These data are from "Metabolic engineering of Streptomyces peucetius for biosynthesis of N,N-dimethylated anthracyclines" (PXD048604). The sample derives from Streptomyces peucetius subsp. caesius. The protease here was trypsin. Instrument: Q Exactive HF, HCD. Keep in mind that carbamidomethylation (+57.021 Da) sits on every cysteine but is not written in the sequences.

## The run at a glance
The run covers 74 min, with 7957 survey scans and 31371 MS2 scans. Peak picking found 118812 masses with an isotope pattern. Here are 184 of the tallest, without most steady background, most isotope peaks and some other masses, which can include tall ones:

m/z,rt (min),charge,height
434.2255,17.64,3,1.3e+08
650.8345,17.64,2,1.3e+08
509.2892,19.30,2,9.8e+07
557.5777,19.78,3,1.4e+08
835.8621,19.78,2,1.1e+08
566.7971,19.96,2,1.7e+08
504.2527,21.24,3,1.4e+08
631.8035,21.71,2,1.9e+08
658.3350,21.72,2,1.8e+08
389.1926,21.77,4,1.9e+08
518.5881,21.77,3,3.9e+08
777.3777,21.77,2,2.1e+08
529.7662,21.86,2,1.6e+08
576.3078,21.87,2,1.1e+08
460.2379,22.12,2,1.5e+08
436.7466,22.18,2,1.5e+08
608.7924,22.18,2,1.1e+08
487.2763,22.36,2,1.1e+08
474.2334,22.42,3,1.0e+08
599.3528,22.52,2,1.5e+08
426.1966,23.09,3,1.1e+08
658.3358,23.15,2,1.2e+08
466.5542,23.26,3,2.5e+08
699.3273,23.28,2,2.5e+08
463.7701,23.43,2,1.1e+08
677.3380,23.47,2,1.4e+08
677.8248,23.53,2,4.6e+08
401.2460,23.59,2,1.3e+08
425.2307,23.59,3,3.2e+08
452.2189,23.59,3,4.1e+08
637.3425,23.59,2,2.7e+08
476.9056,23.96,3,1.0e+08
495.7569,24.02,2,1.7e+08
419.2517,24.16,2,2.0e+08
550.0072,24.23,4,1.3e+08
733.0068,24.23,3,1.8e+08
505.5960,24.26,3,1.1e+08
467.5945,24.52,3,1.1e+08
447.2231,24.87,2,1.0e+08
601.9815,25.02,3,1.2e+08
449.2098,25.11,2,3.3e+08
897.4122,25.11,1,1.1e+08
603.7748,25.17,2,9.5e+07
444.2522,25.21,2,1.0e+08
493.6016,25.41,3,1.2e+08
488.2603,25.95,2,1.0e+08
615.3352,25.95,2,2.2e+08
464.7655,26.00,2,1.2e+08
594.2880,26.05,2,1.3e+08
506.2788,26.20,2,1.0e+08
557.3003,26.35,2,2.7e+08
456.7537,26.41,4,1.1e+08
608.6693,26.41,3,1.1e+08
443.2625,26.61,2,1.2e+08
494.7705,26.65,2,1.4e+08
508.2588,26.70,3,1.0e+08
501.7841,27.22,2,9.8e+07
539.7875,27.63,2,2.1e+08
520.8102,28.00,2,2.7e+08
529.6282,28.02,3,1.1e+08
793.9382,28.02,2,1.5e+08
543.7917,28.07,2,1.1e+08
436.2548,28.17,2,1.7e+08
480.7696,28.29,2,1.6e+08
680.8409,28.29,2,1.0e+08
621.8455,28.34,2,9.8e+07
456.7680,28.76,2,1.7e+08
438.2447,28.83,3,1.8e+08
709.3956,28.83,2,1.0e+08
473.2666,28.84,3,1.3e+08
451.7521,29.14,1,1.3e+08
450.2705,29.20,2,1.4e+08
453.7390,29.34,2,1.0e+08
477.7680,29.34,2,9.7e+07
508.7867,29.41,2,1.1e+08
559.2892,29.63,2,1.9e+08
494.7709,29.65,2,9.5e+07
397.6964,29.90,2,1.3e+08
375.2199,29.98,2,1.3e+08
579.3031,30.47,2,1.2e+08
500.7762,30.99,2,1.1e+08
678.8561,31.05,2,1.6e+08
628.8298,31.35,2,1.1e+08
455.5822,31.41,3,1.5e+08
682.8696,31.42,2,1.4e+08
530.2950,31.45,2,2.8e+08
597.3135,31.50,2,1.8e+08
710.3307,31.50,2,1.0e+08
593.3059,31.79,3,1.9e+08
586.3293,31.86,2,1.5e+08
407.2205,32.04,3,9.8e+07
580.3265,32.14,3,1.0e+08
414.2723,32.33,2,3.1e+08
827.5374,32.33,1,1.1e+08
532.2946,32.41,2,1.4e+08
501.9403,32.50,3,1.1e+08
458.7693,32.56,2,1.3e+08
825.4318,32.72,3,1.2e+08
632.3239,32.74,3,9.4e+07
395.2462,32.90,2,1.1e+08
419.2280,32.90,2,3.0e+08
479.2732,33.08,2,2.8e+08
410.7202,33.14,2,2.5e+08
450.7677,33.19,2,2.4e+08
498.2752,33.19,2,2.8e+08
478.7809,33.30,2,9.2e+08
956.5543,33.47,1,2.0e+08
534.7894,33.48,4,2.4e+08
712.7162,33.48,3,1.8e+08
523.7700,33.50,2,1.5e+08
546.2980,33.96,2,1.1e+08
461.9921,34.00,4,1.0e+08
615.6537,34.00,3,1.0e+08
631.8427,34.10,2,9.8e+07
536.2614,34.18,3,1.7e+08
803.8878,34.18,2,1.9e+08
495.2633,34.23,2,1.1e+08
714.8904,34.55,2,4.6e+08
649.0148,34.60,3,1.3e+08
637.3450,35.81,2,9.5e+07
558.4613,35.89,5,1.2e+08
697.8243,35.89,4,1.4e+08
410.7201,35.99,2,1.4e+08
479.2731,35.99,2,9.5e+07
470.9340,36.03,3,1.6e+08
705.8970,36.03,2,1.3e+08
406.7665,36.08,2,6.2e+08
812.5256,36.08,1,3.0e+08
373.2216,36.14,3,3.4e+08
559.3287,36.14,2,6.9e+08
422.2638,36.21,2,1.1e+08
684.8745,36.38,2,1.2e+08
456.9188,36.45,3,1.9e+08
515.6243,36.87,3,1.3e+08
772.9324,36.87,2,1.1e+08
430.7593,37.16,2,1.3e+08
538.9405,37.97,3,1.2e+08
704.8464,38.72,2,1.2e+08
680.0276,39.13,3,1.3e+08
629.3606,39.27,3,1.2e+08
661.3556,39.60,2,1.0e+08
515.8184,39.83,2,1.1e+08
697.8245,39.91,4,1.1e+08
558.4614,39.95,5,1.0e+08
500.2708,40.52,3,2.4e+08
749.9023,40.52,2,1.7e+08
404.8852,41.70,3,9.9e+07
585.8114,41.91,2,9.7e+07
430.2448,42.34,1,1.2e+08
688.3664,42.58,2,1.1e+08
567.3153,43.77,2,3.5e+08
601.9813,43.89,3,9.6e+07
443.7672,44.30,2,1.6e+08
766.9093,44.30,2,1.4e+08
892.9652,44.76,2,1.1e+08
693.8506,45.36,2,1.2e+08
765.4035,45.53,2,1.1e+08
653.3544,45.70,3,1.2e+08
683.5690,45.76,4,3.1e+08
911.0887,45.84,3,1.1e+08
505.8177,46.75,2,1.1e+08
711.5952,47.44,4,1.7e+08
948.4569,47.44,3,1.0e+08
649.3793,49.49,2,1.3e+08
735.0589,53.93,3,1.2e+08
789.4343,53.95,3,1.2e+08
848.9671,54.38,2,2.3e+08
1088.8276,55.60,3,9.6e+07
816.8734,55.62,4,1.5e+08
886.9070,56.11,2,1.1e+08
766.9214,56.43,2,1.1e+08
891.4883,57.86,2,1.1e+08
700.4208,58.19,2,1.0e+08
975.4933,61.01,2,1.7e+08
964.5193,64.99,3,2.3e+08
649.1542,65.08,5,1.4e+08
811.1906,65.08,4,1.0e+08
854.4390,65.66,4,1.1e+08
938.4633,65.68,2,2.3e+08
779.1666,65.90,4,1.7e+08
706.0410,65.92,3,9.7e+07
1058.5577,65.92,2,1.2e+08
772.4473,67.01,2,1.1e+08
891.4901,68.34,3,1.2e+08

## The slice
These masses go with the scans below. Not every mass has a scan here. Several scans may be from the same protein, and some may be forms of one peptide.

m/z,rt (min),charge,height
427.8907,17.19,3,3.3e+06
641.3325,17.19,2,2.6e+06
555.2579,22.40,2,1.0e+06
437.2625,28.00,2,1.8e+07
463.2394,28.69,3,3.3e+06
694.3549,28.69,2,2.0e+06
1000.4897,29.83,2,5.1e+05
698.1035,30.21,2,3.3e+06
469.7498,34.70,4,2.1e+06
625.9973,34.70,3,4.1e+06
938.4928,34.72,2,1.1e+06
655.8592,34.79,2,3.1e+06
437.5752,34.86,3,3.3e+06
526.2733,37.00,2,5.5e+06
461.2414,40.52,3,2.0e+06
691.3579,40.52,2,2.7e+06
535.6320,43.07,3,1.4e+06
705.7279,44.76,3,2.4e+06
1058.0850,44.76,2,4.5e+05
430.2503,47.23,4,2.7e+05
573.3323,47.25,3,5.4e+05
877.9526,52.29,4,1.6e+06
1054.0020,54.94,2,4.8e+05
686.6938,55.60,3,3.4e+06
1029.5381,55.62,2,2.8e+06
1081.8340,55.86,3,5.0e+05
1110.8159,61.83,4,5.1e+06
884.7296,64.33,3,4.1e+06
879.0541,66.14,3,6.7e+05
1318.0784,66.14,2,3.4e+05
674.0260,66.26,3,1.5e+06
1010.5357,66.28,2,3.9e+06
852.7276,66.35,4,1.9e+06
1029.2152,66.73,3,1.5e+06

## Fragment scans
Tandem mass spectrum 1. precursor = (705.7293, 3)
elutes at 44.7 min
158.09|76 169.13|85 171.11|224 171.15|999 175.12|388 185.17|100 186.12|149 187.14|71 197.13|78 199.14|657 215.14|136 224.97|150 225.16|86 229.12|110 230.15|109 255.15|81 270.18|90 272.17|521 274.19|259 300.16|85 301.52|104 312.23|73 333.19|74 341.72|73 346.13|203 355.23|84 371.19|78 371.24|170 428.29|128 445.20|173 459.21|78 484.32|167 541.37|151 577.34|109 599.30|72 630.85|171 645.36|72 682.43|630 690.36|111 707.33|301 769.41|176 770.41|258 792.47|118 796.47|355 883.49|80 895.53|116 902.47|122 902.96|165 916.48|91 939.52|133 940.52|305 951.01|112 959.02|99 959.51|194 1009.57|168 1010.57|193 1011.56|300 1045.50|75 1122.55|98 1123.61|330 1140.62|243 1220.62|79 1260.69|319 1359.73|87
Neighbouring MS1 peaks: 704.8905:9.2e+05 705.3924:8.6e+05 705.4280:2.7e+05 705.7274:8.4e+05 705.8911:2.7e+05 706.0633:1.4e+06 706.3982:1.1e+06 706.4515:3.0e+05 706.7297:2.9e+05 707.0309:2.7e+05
Marked peaks: {"y1 +R": 175.12, "y2 +P": 272.17, "y3 +V": 371.24, "y3++": 186.12, "y4 +L": 484.32, "y6 +PT": 682.43, "y6++": 341.72, "y7 +N": 796.47, "y8 +V": 895.53, "y9 +N": 1009.57, "y10 +N": 1123.61, "y11 +H": 1260.69, "y11++": 630.85, "y16++": 902.47, "y17++ +I": 959.02, "b2 +VV": 199.14, "b3 +I": 312.23, "b11": 1220.62, "y1-NH3": 158.09, "y2-NH3": 255.15, "a2": 171.15, "internal VP-CO": 169.13, "internal IT-CO": 187.14, "internal VP": 197.13, "internal IT": 215.14, "internal TED": 346.13, "internal TEDV": 445.20, "internal ITED": 459.21, "y9 isotope": 1010.57}
Rank 1: VVITEDVVHNNVNPTLVPR (prob. 90%)
Apparently also in the isolation window: VAVEAGIGLTWHR (2+, m/z 704.89): b2 171.11, b3 270.18, y4 599.30, y6 769.41, y8 939.52

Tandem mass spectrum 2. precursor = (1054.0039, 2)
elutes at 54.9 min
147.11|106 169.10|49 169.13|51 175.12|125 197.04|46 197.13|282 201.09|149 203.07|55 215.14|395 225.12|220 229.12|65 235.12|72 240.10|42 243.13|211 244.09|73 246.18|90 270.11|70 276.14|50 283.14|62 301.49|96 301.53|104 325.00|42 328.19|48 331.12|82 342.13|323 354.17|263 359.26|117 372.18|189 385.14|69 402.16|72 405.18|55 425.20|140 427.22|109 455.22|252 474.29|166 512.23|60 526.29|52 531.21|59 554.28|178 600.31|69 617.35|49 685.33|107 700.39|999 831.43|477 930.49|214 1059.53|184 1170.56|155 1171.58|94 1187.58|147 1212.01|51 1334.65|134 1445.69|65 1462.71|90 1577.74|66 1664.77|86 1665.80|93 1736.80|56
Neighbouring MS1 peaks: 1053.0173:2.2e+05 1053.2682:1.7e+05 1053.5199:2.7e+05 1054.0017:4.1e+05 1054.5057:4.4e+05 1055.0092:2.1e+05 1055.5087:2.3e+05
Marked peaks: {"y1 +K": 147.11, "y2 +V": 246.18, "y3 +L": 359.26, "y4 +D": 474.29, "y6 +PE": 700.39, "y7 +M": 831.43, "y8 +V": 930.49, "y9 +E": 1059.53, "y10 +Q": 1187.58, "y11 +F": 1334.65, "y12 +Q": 1462.71, "y13 +D": 1577.74, "y14 +S": 1664.77, "b2 +EI": 243.13, "b3 +E": 372.18, "y10-NH3": 1170.56, "y12-NH3": 1445.69, "b2-H2O": 225.12, "b3-H2O": 354.17, "b4-H2O": 425.20, "b5-H2O": 512.23, "a2": 215.14, "internal EA": 201.09, "internal SD": 203.07, "internal EV": 229.12, "internal DQ": 244.09, "internal QF": 276.14, "internal SDQ": 331.12, "internal PED": 342.13, "internal ASDQ": 402.16, "internal PEDL": 455.22, "internal PEDLV": 554.28}
Rank 1: EIEASDQFQEVMPEDLVK (prob. 99%)

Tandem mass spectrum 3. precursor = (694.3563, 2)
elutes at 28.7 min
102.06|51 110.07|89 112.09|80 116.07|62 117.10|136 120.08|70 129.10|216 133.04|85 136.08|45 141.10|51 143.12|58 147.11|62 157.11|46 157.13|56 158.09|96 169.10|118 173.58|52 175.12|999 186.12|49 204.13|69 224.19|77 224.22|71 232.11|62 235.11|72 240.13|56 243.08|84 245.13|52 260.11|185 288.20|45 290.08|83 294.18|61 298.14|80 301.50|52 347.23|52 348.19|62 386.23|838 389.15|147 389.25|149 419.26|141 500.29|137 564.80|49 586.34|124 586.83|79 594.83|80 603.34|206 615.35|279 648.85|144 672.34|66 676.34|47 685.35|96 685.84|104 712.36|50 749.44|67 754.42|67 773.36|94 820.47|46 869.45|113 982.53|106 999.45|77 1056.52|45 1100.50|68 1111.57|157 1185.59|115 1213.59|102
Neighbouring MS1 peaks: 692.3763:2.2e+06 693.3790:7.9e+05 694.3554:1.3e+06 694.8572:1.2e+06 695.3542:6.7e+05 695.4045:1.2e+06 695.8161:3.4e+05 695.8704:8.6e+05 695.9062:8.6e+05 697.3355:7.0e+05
Marked peaks: {"y1 +R": 175.12, "y2 +L": 288.20, "y3 +T": 389.25, "y5 +PE": 615.35, "y6++ +R": 386.23, "y8++ +LD": 500.29, "y9++ +E": 564.80, "b2 +VC": 260.11, "b3 +E": 389.15, "b6 +LDR": 773.36, "b8 +PE": 999.45, "b9 +T": 1100.50, "b10 +L": 1213.59, "y1-H2O": 157.11, "y1-NH3": 158.09, "y6-NH3": 754.42, "y7-NH3": 869.45, "y8-NH3": 982.53, "y9-NH3": 1111.57, "a2": 232.11, "a10": 1185.59, "precursor-H2O++": 685.35, "precursor-NH3++": 685.84, "internal CE": 290.08, "Imm-E": 102.06, "Imm-R-NH3": 112.09, "Imm-C(cam)": 133.04}
Rank 1: VCELDRPETLR (prob. 99%)

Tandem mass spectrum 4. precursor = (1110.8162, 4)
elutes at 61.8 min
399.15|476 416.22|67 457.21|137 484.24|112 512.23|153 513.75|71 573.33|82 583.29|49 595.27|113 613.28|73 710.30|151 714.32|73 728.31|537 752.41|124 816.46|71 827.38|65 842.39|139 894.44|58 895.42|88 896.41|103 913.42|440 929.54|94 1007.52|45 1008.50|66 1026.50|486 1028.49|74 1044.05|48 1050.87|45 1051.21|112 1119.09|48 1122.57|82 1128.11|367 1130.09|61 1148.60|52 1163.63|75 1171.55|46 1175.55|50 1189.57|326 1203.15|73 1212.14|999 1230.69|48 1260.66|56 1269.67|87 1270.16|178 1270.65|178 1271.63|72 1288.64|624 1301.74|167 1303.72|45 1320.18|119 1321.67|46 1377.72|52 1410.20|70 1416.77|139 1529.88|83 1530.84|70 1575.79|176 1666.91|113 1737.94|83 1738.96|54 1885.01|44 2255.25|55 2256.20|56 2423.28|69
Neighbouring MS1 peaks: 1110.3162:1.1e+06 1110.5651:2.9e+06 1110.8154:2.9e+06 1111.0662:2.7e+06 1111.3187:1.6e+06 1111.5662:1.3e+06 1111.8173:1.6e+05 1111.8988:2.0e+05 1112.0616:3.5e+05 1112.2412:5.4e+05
Marked peaks: nothing assigned
Rank 1: unidentified

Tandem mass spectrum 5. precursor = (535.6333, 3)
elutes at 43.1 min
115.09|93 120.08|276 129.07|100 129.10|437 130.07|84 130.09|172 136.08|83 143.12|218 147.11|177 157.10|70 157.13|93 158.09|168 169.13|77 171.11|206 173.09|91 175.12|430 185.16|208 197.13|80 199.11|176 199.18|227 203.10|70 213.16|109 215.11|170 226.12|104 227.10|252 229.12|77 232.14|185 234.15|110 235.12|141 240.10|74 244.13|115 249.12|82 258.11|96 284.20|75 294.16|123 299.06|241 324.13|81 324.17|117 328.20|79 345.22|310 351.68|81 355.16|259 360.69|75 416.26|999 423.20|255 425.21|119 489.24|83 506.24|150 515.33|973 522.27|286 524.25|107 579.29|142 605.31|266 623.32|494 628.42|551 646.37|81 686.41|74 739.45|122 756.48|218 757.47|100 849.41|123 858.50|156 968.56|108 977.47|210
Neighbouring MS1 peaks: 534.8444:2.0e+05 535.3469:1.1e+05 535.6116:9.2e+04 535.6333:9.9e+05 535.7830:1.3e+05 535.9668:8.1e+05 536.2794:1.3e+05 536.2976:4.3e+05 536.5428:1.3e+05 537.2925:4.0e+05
Marked peaks: {"y1 +R": 175.12, "y2 +G": 232.14, "y3 +I": 345.22, "y4 +A": 416.26, "y5 +V": 515.33, "y6 +L": 628.42, "y7 +Q": 756.48, "b2 +VG": 157.10, "b3 +H": 294.16, "b4 +E": 423.20, "b5 +V": 522.27, "b6 +T": 623.32, "b7++ +P": 360.69, "b8 +E": 849.41, "b8++": 425.21, "b9 +Q": 977.47, "b9++": 489.24, "y1-NH3": 158.09, "y2-NH3": 215.11, "y3-NH3": 328.20, "y7-NH3": 739.45, "b6-H2O": 605.31, "b7-H2O++": 351.68, "a2": 129.10, "internal VA-CO": 143.12, "internal VA": 171.11, "internal LV-CO": 185.16, "internal TP": 199.11, "internal LV": 213.16, "internal PE": 227.10, "internal EV": 229.12, "internal EQ-H2O": 240.10, "internal EQ": 258.11, "internal LVA": 284.20, "internal GHE": 324.13, "internal PEQ": 355.16}
Rank 1: VGHEVTPEQLVAIGR (prob. 99%)

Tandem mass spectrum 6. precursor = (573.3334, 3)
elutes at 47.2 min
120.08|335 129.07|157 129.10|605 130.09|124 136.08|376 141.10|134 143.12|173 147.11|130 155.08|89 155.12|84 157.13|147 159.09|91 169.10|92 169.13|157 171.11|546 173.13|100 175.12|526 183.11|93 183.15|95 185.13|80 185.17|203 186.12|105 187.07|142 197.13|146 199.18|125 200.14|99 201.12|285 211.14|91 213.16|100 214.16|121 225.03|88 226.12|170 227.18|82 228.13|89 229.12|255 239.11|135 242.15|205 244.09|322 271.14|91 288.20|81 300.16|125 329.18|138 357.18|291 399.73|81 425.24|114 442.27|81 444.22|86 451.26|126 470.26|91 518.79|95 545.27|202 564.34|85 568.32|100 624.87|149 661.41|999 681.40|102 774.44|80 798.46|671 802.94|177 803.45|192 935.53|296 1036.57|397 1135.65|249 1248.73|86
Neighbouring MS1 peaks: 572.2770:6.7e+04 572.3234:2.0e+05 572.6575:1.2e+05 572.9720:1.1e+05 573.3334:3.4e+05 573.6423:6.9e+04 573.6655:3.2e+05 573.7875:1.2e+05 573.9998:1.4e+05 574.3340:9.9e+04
Marked peaks: {"y1 +R": 175.12, "y2 +L": 288.20, "y3 +Y": 451.26, "y4 +L": 564.34, "y5 +P": 661.41, "y6 +H": 798.46, "y6++": 399.73, "y7 +H": 935.53, "y8 +T": 1036.57, "y8++": 518.79, "y9 +V": 1135.65, "y9++": 568.32, "y10 +L": 1248.73, "y10++": 624.87, "y11++ +L": 681.40, "y13++ +AD": 774.44, "y14++ +G": 802.94, "b2 +LG": 171.11, "b3 +A": 242.15, "b4 +D": 357.18, "b5 +L": 470.26, "a2": 143.12, "a3": 214.16, "a4": 329.18, "a5": 442.27, "internal GA": 129.07, "internal VT-CO": 173.13, "internal VT-H2O": 183.11, "internal PL-CO": 183.15, "internal LV-CO": 185.17, "internal AD": 187.07, "internal LL-CO": 199.18, "internal VT": 201.12, "internal PL": 211.14, "internal LV": 213.16, "internal LL": 227.18, "internal DL": 229.12, "internal TH": 239.11, "internal GAD": 244.09, "internal ADL": 300.16, "Imm-Y": 136.08, "y14++ isotope": 803.45}
Rank 1: LGADLLVTHHPLYLR (prob. 99%)

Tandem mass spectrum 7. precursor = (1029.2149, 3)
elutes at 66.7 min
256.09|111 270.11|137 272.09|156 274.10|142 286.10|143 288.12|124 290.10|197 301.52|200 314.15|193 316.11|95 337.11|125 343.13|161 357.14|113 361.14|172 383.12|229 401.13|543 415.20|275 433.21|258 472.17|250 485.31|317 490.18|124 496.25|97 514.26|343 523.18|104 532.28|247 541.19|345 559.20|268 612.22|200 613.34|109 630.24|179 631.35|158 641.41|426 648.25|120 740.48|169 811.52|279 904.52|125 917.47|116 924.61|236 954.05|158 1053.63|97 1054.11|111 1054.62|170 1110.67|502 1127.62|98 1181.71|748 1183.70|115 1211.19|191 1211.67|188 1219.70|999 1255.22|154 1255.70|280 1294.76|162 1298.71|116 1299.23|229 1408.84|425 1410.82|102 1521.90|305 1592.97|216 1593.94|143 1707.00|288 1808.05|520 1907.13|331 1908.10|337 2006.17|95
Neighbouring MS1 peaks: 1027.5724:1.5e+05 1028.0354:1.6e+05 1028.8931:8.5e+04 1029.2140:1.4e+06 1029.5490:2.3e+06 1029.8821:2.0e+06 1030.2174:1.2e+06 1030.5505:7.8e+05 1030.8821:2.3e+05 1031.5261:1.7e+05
Marked peaks: {"y4": 485.31, "y5 +R": 641.41, "y6 +V": 740.48, "y7 +A": 811.52, "y8 +L": 924.61, "y9 +E": 1053.63, "y10 +G": 1110.67, "y11 +A": 1181.71, "y12 +I": 1294.76, "y13 +N": 1408.84, "y14 +L": 1521.90, "y15 +A": 1592.97, "y16 +N": 1707.00, "y17 +T": 1808.05, "y17++": 904.52, "y18 +V": 1907.13, "y18++": 954.05, "y19 +V": 2006.17, "y20++ +T": 1054.11, "y23++ +PSF": 1219.70, "y24++ +A": 1255.22, "y25++ +S": 1298.71, "b5": 490.18, "b7 +SA": 648.25, "y23-NH3++": 1211.19, "b3-H2O": 286.10, "b4-H2O": 401.13, "b5-H2O": 472.17, "b6-H2O": 559.20, "b7-H2O": 630.24, "internal SDA-H2O": 256.09, "internal SSD-H2O": 272.09, "internal SDA": 274.10, "internal SSD": 290.10, "internal SSDA": 361.14, "internal PSFT": 433.21, "internal PSFTV": 532.28, "internal PSFTVV": 631.35}
Rank 1: ESSDASAPSFTVVTNALNIAGELAVRPQIK (prob. 99%)

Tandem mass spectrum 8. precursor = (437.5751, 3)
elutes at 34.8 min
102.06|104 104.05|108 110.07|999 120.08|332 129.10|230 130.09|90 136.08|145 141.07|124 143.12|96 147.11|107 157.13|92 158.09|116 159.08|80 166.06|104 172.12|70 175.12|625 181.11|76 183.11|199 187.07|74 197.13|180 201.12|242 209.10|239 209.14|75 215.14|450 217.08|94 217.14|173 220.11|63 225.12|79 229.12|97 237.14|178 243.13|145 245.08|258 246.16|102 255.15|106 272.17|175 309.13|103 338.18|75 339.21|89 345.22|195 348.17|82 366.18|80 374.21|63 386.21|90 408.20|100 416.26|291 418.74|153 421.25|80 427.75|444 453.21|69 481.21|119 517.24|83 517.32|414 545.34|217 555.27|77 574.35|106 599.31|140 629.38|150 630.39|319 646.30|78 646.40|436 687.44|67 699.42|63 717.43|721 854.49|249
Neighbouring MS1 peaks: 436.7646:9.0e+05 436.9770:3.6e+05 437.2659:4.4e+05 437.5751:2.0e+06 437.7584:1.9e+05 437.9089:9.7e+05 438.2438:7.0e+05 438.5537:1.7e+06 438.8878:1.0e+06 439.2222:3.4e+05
Marked peaks: {"y1 +R": 175.12, "y5": 545.34, "y6 +T": 646.40, "y7 +A": 717.43, "y8 +H": 854.49, "y8++": 427.75, "y11++ +DEV": 599.31, "b2 +LD": 229.12, "y1-NH3": 158.09, "y7-H2O": 699.42, "y8-H2O++": 418.74, "a2": 201.12, "internal EVH-H2O": 348.17, "internal EVH": 366.18, "internal DEVH": 481.21, "Imm-E": 102.06, "Imm-H": 110.07}
Rank 1: LDEVHATGSLLR (prob. 99%)
Apparently also in the isolation window: GNHVFIEMNPR (3+, m/z 438.55): y2 272.17, b3 309.13, y3 386.21, b4 408.20, b5 555.27, y5 646.30

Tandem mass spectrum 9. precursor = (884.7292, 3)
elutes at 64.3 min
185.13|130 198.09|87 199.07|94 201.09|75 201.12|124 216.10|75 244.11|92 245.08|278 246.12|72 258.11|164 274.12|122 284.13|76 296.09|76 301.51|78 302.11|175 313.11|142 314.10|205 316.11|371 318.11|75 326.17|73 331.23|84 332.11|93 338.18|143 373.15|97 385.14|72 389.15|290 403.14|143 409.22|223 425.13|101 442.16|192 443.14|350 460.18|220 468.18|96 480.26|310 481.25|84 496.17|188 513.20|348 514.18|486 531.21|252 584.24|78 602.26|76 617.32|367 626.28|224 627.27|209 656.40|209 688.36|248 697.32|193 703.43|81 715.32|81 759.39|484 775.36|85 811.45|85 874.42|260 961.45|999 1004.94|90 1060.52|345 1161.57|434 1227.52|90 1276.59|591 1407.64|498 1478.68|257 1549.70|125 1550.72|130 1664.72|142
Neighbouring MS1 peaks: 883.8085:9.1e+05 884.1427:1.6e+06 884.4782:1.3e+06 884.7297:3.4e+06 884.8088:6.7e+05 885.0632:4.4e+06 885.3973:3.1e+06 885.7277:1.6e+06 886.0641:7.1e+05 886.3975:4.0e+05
Marked peaks: {"y2 +YR": 338.18, "y3 +A": 409.22, "y4 +A": 480.26, "y5 +H": 617.32, "y6 +A": 688.36, "y7 +A": 759.39, "y8 +D": 874.42, "y9 +S": 961.45, "y10 +V": 1060.52, "y11 +T": 1161.57, "y12 +D": 1276.59, "y13 +M": 1407.64, "y14 +A": 1478.68, "y15 +A": 1549.70, "y15++": 775.36, "y16 +D": 1664.72, "y19++ +ASW": 1004.94, "b2 +QS": 216.10, "b5 +DEA": 531.21, "b7 +LA": 715.32, "b2-H2O": 198.09, "b2-NH3": 199.07, "b3-H2O": 313.11, "b3-NH3": 314.10, "b4-H2O": 442.16, "b4-NH3": 443.14, "b5-H2O": 513.20, "b5-NH3": 514.18, "b6-H2O": 626.28, "b6-NH3": 627.27, "b7-H2O": 697.32, "b12-H2O": 1227.52, "internal AL": 185.13, "internal EA": 201.09, "internal TV": 201.12, "internal DE": 245.08, "internal SW-CO": 246.12, "internal DAA": 258.11, "internal SW": 274.12, "internal WD": 302.11, "internal DEA": 316.11, "internal AMD": 318.11, "internal SDE": 332.11, "internal WDA": 373.15, "internal SWD": 389.15, "internal SDEA": 403.14, "internal ASWD": 460.18}
Rank 1: QSDEALASWDAAMDTVSDAAHAAYR (prob. 99%)

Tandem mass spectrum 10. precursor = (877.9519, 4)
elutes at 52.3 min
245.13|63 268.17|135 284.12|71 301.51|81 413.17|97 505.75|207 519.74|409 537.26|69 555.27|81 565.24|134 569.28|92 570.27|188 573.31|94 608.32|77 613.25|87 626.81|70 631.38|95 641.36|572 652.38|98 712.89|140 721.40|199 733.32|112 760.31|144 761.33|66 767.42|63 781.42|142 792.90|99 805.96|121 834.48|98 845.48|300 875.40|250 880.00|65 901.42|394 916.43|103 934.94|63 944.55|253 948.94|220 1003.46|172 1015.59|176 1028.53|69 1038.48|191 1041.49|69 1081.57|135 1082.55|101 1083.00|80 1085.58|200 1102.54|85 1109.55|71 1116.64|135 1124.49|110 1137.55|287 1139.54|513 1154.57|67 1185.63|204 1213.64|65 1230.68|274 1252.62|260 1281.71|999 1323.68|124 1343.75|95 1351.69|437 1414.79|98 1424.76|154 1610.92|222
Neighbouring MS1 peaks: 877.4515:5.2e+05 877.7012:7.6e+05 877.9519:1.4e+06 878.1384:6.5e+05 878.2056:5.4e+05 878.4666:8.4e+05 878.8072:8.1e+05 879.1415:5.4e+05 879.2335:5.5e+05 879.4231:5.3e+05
Marked peaks: nothing assigned
Rank 1: unassigned

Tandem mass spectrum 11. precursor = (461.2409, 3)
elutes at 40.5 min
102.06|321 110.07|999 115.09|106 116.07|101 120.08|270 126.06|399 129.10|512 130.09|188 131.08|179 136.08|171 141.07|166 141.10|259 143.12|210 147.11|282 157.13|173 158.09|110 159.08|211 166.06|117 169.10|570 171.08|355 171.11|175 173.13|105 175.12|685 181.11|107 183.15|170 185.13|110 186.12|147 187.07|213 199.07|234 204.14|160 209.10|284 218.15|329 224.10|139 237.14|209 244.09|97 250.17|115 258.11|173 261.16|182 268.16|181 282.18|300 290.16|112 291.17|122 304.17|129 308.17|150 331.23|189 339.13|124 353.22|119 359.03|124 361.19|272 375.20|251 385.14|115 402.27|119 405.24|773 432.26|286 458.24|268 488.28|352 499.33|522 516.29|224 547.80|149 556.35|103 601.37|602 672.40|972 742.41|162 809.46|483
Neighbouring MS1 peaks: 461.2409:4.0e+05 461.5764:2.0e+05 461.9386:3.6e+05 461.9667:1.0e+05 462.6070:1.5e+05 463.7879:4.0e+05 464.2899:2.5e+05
Marked peaks: {"y1 +R": 175.12, "y3 +AE": 375.20, "y4 +L": 488.28, "y5 +L": 601.37, "y6 +A": 672.40, "y7 +H": 809.46, "y7++": 405.24, "y10++ +DAV": 547.80, "y1-NH3": 158.09, "b2-H2O": 199.07, "b4-H2O": 385.14, "a1": 102.06, "internal ADA": 258.11, "internal AVH": 308.17, "Imm-H": 110.07}
Rank 1: ESADAVHALLAER (prob. 99%)

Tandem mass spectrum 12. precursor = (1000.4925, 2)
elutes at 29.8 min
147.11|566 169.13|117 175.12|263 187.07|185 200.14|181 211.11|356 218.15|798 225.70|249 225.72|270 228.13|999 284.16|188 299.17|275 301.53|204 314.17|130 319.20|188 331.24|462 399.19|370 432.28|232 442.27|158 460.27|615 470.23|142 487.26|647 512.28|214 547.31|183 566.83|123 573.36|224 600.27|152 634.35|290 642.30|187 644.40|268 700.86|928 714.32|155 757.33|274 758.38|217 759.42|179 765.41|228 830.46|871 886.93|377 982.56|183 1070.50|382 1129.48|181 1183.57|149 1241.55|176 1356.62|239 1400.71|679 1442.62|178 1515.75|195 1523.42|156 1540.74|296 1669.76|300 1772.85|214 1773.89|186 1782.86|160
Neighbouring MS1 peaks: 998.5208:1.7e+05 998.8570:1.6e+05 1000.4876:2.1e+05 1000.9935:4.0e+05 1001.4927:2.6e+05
Marked peaks: {"y1 +K": 147.11, "y2 +A": 218.15, "y3 +L": 331.24, "y4 +E": 460.27, "y5 +I": 573.36, "y6 +A": 644.40, "y7 +D": 759.42, "y14": 1400.71, "y14++": 700.86, "y15 +N[Deamidated]": 1515.75, "y15++": 758.38, "y18 +AGE": 1772.85, "y18++": 886.93, "b2 +VQ": 228.13, "b3 +A": 299.17, "b6 +GEN[Deamidated]": 600.27, "b13": 1241.55, "b15++ +DA": 714.32, "b17 +IE": 1669.76, "b18 +L": 1782.86, "y4-H2O": 442.27, "b2-NH3": 211.11, "a2": 200.14, "internal GE": 187.07, "internal AIE": 314.17}
Rank 1: VQAGEN[Deamidated]GGAQGRDDAIELAK (prob. 99%)

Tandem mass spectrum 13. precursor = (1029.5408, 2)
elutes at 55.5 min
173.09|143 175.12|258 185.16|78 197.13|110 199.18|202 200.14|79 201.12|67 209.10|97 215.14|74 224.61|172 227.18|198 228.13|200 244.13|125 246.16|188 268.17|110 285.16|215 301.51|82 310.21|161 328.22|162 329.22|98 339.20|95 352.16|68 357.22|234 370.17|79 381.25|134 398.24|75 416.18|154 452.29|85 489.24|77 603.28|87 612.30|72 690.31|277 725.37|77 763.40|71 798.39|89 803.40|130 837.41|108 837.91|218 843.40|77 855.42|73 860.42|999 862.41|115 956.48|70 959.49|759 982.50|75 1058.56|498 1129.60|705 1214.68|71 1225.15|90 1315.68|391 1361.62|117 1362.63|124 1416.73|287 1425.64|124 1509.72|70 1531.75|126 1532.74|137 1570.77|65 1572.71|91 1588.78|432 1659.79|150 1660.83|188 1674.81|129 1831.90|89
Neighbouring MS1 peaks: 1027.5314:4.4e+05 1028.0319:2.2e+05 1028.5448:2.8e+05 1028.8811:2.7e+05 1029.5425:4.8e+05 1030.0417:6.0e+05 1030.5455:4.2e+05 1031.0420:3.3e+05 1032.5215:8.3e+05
Marked peaks: {"y1 +R": 175.12, "y2 +A": 246.16, "y4 +NE": 489.24, "y5 +N": 603.28, "y6 +S": 690.31, "y7 +L": 803.40, "y8 +G": 860.42, "y9 +V": 959.49, "y10 +V": 1058.56, "y11 +A": 1129.60, "y12 +W": 1315.68, "y13 +T": 1416.73, "y14 +D": 1531.75, "y15 +G": 1588.78, "y16 +A": 1659.79, "y18 +TA": 1831.90, "b2 +IL": 227.18, "b3 +T": 328.22, "y8-NH3": 843.40, "y15-H2O": 1570.77, "b3-H2O": 310.21, "b4-H2O": 381.25, "b5-H2O": 452.29, "b8-H2O": 725.37, "b10-H2O": 982.50, "a2": 199.18, "internal TA": 173.09, "internal LT-H2O": 197.13, "internal LS": 201.12, "internal LT": 215.14, "internal TAA": 244.13, "internal LTAA": 357.22, "y14 isotope": 1532.74}
Rank 1: ILTAAGDTWAVVGLSNNEAR (prob. 99%)

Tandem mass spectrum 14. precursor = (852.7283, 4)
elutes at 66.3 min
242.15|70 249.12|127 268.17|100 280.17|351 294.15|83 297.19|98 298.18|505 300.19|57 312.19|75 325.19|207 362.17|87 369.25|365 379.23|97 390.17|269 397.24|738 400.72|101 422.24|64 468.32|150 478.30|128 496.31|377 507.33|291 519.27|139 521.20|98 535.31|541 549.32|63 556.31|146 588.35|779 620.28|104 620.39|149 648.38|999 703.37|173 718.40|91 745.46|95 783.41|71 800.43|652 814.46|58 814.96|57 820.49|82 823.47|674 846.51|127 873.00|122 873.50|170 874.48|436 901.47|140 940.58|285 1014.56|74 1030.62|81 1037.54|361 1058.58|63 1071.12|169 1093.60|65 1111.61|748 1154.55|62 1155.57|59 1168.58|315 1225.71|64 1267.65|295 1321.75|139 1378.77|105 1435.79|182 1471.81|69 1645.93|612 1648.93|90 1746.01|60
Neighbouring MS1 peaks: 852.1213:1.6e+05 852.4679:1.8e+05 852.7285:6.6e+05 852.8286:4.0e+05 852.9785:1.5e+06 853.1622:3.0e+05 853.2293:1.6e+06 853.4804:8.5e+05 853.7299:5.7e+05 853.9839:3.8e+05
Marked peaks: nothing assigned
Rank 1: unassigned

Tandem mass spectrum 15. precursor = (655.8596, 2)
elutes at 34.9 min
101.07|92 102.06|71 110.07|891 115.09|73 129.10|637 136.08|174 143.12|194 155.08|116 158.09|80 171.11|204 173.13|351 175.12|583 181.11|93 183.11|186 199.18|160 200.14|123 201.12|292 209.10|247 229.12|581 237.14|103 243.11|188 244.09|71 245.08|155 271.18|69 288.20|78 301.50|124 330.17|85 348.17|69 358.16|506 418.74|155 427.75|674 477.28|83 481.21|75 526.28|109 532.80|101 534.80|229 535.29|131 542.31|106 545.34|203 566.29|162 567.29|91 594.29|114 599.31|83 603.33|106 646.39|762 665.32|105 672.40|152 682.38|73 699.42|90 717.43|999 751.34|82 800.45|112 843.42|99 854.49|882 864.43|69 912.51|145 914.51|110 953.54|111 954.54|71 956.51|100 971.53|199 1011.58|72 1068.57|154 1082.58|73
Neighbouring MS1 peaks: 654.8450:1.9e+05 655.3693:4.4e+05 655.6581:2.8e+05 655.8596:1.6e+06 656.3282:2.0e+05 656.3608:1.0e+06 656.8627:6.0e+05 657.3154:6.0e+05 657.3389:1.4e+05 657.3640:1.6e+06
The same neutral mass as scan 8, at another charge and at about the same time. The peaks in common include scan 8's b2, y1, y5, y6, y7, y8, y8++ and y11++.
Marked peaks: {"y1 +R": 175.12, "y2 +L": 288.20, "y5 +GSL": 545.34, "y6 +T": 646.39, "y7 +A": 717.43, "y8 +H": 854.49, "y8++": 427.75, "y9 +V": 953.54, "y9++": 477.28, "y11++ +DE": 599.31, "b2 +LD": 229.12, "b3 +E": 358.16, "b5 +VH": 594.29, "b6 +A": 665.32, "y1-NH3": 158.09, "y2-NH3": 271.18, "y7-H2O": 699.42, "y8-H2O++": 418.74, "y10-H2O++": 532.80, "a2": 201.12, "a3": 330.17, "a5": 566.29, "internal HA-CO": 181.11, "internal HA": 209.10, "internal VH": 237.14, "internal DE": 245.08, "internal DEVH": 481.21, "Imm-E": 102.06, "Imm-H": 110.07}
Rank 1: LDEVHATGSLLR (prob. 99%)

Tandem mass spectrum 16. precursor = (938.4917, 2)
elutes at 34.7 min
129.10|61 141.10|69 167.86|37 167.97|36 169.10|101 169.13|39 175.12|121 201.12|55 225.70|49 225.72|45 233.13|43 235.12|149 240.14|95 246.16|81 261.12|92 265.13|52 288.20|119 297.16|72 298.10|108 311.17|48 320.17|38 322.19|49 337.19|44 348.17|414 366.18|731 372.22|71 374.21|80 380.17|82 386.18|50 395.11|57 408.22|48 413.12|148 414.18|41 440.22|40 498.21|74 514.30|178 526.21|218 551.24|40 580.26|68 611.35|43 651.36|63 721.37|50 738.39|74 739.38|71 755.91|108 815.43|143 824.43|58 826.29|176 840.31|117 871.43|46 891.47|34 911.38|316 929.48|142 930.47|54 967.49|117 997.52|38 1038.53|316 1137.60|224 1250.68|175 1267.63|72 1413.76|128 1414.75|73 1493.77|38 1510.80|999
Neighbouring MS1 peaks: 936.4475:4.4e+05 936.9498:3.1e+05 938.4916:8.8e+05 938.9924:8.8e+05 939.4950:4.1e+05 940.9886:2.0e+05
Marked peaks: {"y1 +R": 175.12, "y2 +L": 288.20, "y4 +PE": 514.30, "y5 +H": 651.36, "y6 +S": 738.39, "y8 +TQ": 967.49, "y9 +A": 1038.53, "y10 +V": 1137.60, "y11 +L": 1250.68, "y12 +Y": 1413.76, "y13 +P": 1510.80, "y13++": 755.91, "y14++ +H": 824.43, "b3 +EVH": 366.18, "b6 +PYL": 739.38, "y13-NH3": 1493.77, "y14-H2O++": 815.43, "b3-H2O": 348.17, "b6-H2O": 721.37, "b8-H2O": 891.47, "a2": 201.12, "precursor-H2O++": 929.48, "internal PY-CO": 233.13, "internal HP": 235.12, "internal PY": 261.12, "internal PYL": 374.21}
Rank 1: EVHPYLVATQSHPELR (prob. 99%)

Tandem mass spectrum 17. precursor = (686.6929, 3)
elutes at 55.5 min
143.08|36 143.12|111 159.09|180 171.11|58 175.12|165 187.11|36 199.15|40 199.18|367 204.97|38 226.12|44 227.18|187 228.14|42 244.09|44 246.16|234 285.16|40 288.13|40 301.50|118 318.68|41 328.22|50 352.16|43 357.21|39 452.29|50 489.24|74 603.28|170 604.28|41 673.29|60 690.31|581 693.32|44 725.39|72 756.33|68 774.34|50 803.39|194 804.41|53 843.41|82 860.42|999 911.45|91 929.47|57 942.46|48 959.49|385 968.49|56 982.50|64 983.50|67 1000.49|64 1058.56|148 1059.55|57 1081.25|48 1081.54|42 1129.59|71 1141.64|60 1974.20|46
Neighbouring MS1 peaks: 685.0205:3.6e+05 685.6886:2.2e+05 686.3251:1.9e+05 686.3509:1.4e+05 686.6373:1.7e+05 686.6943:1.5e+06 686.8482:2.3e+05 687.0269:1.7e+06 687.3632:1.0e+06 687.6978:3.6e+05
The same neutral mass as scan 13, in a different charge state and at about the same time. Shared peaks include scan 13's y4, y5, y6, y7, y8, y9, y10 and y11.
Marked peaks: {"y1 +R": 175.12, "y2 +A": 246.16, "y4 +NE": 489.24, "y5 +N": 603.28, "y6 +S": 690.31, "y7 +L": 803.39, "y8 +G": 860.42, "y9 +V": 959.49, "y10 +V": 1058.56, "y11 +A": 1129.59, "b2 +IL": 227.18, "b3 +T": 328.22, "b9": 929.47, "b10 +A": 1000.49, "y6-NH3": 673.29, "y8-NH3": 843.41, "y9-NH3": 942.46, "b5-H2O": 452.29, "b8-H2O": 725.39, "b9-H2O": 911.45, "b10-H2O": 982.50, "a2": 199.18, "internal AA": 143.08, "internal AV-CO": 143.12, "internal AV": 171.11, "internal VV": 199.15, "internal NE": 244.09, "internal TW": 288.13, "internal LTAA": 357.21, "Imm-W": 159.09, "b10-H2O isotope": 983.50}
Rank 1: ILTAAGDTWAVVGLSNNEAR (prob. 99%)

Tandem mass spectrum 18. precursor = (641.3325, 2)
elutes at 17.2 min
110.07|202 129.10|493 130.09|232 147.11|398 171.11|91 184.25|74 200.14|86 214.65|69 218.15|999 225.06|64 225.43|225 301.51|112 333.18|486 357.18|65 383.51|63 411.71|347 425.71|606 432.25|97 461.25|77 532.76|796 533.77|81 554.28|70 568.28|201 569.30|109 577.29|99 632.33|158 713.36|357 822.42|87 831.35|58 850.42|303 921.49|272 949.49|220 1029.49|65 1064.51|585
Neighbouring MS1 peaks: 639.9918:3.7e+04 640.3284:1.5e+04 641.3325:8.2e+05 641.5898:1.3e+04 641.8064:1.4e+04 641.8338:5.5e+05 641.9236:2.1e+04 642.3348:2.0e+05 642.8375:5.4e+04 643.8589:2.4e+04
Marked peaks: {"y1 +K": 147.11, "y2 +A": 218.15, "y3 +D": 333.18, "y4 +V": 432.25, "y5 +H": 569.30, "b2 +LG": 171.11, "b4 +AD": 357.18, "b7 +RAE": 713.36, "b8 +H": 850.42, "b8++": 425.71, "b9 +V": 949.49, "b10 +D": 1064.51, "b10++": 532.76, "b11++ +A": 568.28, "y1-H2O": 129.10, "y1-NH3": 130.09, "y2-H2O": 200.14, "a8": 822.42, "a9": 921.49, "precursor-H2O++": 632.33, "Imm-H": 110.07}
Rank 1: LGADRAEHVDAK (prob. 99%)

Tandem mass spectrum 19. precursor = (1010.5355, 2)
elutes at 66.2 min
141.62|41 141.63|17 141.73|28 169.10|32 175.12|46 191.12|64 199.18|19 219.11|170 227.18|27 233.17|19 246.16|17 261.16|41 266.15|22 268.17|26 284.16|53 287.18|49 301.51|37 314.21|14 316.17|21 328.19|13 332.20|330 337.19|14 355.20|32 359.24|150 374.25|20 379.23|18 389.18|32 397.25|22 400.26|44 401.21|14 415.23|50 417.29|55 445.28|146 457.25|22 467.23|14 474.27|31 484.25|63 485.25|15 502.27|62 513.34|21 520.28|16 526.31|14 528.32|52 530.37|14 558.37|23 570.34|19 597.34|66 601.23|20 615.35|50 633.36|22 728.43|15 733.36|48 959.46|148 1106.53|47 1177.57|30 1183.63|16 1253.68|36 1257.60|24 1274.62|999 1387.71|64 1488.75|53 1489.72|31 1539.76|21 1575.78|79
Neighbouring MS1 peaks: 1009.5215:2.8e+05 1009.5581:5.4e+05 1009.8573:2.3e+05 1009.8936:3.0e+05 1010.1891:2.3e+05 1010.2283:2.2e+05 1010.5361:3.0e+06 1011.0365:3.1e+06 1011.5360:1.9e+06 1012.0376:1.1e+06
Marked peaks: {"y1 +R": 175.12, "y2 +A": 246.16, "y3 +I": 359.24, "y4 +D": 474.27, "y6 +CV": 733.36, "y8 +PE": 959.46, "y9 +F": 1106.53, "y10 +A": 1177.57, "y11 +P": 1274.62, "y12 +L": 1387.71, "y13 +T": 1488.75, "y14 +S": 1575.78, "b2 +AF": 219.11, "b3 +L": 332.20, "b4 +L": 445.28, "b6 +ST": 633.36, "y4-NH3": 457.25, "y11-NH3": 1257.60, "b6-H2O": 615.35, "b7-H2O": 728.43, "a2": 191.12, "a4": 417.29, "internal PA": 169.10, "internal LL-CO": 199.18, "internal LL": 227.18, "internal FL-CO": 233.17, "internal FL": 261.16, "internal LLS": 314.21, "internal PAF": 316.17, "internal VDI": 328.19, "internal FLL": 374.25, "internal PECVD": 601.23}
Rank 1: AFLLSTLPAFPECVDIAR (prob. 99%)

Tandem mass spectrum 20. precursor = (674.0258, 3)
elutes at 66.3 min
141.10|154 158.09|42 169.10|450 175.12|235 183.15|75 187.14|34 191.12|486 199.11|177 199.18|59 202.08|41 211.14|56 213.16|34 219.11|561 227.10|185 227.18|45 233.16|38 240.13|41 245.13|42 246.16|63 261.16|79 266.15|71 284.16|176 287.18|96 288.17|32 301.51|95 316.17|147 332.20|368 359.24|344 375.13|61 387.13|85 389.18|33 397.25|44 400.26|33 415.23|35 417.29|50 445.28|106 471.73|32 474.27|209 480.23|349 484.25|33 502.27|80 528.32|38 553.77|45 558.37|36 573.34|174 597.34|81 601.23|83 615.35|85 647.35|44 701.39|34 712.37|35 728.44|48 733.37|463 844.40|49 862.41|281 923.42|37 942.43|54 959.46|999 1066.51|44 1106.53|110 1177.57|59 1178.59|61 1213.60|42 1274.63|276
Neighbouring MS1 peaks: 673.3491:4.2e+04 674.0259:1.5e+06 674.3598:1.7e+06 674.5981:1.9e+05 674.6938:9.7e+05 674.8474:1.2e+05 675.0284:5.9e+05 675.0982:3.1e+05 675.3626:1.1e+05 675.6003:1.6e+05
Same neutral mass as scan 19, at another charge and at about the same time. Shared peaks include scan 19's y2, y3, y4, y6, y8, y9, y10 and y11.
Marked peaks: {"y1 +R": 175.12, "y2 +A": 246.16, "y3 +I": 359.24, "y4 +D": 474.27, "y5 +V": 573.34, "y5++": 287.18, "y6 +C": 733.37, "y7 +E": 862.41, "y8 +P": 959.46, "y8++": 480.23, "y9 +F": 1106.53, "y9++": 553.77, "y10 +A": 1177.57, "y11 +P": 1274.63, "b2 +AF": 219.11, "b3 +L": 332.20, "b4 +L": 445.28, "y1-NH3": 158.09, "y7-H2O": 844.40, "y8-NH3": 942.43, "y8-NH3++": 471.73, "b6-H2O": 615.35, "b7-H2O": 728.44, "a2": 191.12, "a4": 417.29, "internal PA-CO": 141.10, "internal PA": 169.10, "internal LP-CO": 183.15, "internal PE-CO": 199.11, "internal LL-CO": 199.18, "internal LP": 211.14, "internal PE": 227.10, "internal LL": 227.18, "internal FL-CO": 233.16, "internal FP": 245.13, "internal FL": 261.16, "internal PAF": 316.17, "internal CVD": 375.13, "internal PEC": 387.13, "internal PECVD": 601.23}
Rank 1: AFLLSTLPAFPECVDIAR (prob. 99%)

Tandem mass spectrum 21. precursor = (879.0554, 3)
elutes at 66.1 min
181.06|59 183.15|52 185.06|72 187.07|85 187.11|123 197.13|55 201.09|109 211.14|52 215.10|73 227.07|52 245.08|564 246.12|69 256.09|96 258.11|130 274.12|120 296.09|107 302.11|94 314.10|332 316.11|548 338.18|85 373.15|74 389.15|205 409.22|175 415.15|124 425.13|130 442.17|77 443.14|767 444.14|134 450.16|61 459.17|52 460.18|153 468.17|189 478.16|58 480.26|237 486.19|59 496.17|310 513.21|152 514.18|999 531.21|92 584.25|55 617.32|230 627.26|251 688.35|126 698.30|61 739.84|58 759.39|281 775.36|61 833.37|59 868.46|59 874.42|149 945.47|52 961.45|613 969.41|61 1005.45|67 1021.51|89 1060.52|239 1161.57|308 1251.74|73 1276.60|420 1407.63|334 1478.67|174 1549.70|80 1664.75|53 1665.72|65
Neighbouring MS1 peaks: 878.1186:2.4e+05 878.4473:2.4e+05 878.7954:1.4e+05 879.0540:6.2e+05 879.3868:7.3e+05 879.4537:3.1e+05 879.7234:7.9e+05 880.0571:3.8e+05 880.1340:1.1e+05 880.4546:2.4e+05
Compared with scan 9, this peptide measures about 17.02 Da lighter. Shared peaks include that scan's y9, y10, y11, y12, y13, y14, y15 and y15++. Shifted by that mass: scan 9's b5 to 514.18, b7 to 698.30.
Marked peaks: {"y2 +YR": 338.18, "y3 +A": 409.22, "y4 +A": 480.26, "y5 +H": 617.32, "y6 +A": 688.35, "y7 +A": 759.39, "y8 +D": 874.42, "y9 +S": 961.45, "y10 +V": 1060.52, "y11 +T": 1161.57, "y12 +D": 1276.60, "y13 +M": 1407.63, "y14 +A": 1478.67, "y14++": 739.84, "y15 +A": 1549.70, "y15++": 775.36, "b3 +[Gln->pyro-Glu]-QSD": 314.10, "b4 +E": 443.14, "b5 +A": 514.18, "b6 +L": 627.26, "b7 +A": 698.30, "b2-H2O": 181.06, "b3-H2O": 296.09, "b4-H2O": 425.13, "b5-H2O": 496.17, "a4": 415.15, "internal DA": 187.07, "internal VS": 187.11, "internal EA": 201.09, "internal DE-H2O": 227.07, "internal DE": 245.08, "internal SW-CO": 246.12, "internal DAA": 258.11, "internal SW": 274.12, "internal WD": 302.11, "internal DEA": 316.11, "internal WDA": 373.15, "internal SWD": 389.15, "internal ASWD": 460.18}
Rank 1: [Gln->pyro-Glu]-QSDEALASWDAAMDTVSDAAHAAYR (prob. 99%)

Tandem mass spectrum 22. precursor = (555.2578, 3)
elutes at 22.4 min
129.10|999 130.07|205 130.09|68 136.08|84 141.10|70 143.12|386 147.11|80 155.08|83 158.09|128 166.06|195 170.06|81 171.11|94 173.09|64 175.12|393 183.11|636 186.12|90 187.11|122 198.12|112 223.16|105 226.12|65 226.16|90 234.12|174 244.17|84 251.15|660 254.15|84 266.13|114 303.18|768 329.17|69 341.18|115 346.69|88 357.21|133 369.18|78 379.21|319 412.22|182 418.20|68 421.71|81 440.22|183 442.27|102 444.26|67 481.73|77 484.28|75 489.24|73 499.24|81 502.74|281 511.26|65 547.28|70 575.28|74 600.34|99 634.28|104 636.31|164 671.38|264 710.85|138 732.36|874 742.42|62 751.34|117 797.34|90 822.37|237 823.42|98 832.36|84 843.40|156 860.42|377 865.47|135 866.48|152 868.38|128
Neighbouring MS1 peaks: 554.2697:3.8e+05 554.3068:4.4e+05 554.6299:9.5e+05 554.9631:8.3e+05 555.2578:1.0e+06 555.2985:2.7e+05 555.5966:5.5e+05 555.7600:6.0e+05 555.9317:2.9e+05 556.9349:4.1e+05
Marked peaks: nothing assigned
Rank 1: no reliable match

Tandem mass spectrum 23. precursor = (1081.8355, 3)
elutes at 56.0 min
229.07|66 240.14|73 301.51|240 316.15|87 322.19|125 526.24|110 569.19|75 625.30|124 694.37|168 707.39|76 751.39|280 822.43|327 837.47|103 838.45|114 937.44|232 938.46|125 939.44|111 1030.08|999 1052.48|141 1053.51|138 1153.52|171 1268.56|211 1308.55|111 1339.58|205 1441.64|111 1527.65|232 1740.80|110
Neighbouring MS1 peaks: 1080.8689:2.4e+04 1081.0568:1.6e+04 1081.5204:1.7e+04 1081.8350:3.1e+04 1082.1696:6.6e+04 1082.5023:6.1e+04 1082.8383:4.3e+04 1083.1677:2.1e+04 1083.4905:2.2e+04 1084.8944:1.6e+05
Marked peaks: {"y2 +FR": 322.19, "y5 +PFQ": 694.37, "y6 +G": 751.39, "y7 +A": 822.43, "y8 +D": 937.44, "y9 +D": 1052.48, "y10 +T": 1153.52, "y11 +D": 1268.56, "y12 +A": 1339.58, "y14 +ST": 1527.65, "b3 +TDV": 316.15, "internal PGAHY": 526.24, "internal PGAHYV": 625.30}
Rank 1: TDVSYANEPGAHYVLVSTADTDDAGPFQFR (prob. 90%)

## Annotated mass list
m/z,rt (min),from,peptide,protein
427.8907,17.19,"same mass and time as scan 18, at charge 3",LGADRAEHVDAK,-
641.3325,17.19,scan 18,LGADRAEHVDAK,-
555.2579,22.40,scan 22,unknown,-
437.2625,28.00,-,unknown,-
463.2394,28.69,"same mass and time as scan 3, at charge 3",VCELDRPETLR,GTP cyclohydrolase 1 type 2 homolog (A0ABY6I497)
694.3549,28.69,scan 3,VCELDRPETLR,GTP cyclohydrolase 1 type 2 homolog (A0ABY6I497)
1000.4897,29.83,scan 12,VQAGEN[Deamidated]GGAQGRDDAIELAK,clpX
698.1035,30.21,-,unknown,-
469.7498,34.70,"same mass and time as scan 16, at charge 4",EVHPYLVATQSHPELR,-
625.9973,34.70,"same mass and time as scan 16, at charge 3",EVHPYLVATQSHPELR,-
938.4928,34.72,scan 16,EVHPYLVATQSHPELR,-
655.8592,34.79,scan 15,LDEVHATGSLLR,-
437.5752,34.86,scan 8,LDEVHATGSLLR,-
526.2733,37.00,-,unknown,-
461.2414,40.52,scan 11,ESADAVHALLAER,-
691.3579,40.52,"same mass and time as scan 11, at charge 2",ESADAVHALLAER,-
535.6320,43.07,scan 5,VGHEVTPEQLVAIGR,-
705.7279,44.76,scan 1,VVITEDVVHNNVNPTLVPR,clpX
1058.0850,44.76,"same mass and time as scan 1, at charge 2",VVITEDVVHNNVNPTLVPR,clpX
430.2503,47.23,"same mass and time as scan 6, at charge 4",LGADLLVTHHPLYLR,GTP cyclohydrolase 1 type 2 homolog (A0ABY6I497)
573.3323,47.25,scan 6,LGADLLVTHHPLYLR,GTP cyclohydrolase 1 type 2 homolog (A0ABY6I497)
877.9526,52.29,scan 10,unknown,-
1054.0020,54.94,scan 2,EIEASDQFQEVMPEDLVK,clpX
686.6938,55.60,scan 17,ILTAAGDTWAVVGLSNNEAR,-
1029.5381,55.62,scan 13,ILTAAGDTWAVVGLSNNEAR,-
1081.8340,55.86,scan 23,TDVSYANEPGAHYVLVSTADTDDAGPFQFR,M67 family metallopeptidase (A0ABY6I5S4)
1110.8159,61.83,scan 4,unknown,-
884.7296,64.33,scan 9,QSDEALASWDAAMDTVSDAAHAAYR,-
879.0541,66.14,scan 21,[Gln->pyro-Glu]-QSDEALASWDAAMDTVSDAAHAAYR,-
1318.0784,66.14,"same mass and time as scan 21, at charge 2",[Gln->pyro-Glu]-QSDEALASWDAAMDTVSDAAHAAYR,-
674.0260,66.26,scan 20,AFLLSTLPAFPECVDIAR,-
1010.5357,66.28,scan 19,AFLLSTLPAFPECVDIAR,-
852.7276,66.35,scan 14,unknown,-
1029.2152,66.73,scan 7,ESSDASAPSFTVVTNALNIAGELAVRPQIK,-

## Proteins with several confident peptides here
- Scans 1, 2 and 12: 3 peptides of ATP-dependent Clp protease ATP-binding subunit ClpX (clpX, A0ABY6I5V9). These scans cover residues 96-115, 281-298 and 397-415 of its 429 residues.
- Scans 3 and 6: 2 peptides of GTP cyclohydrolase 1 type 2 homolog (OGH68_10125, A0ABY6I497). These scans cover residues 57-71 and 142-152 of its 280 residues.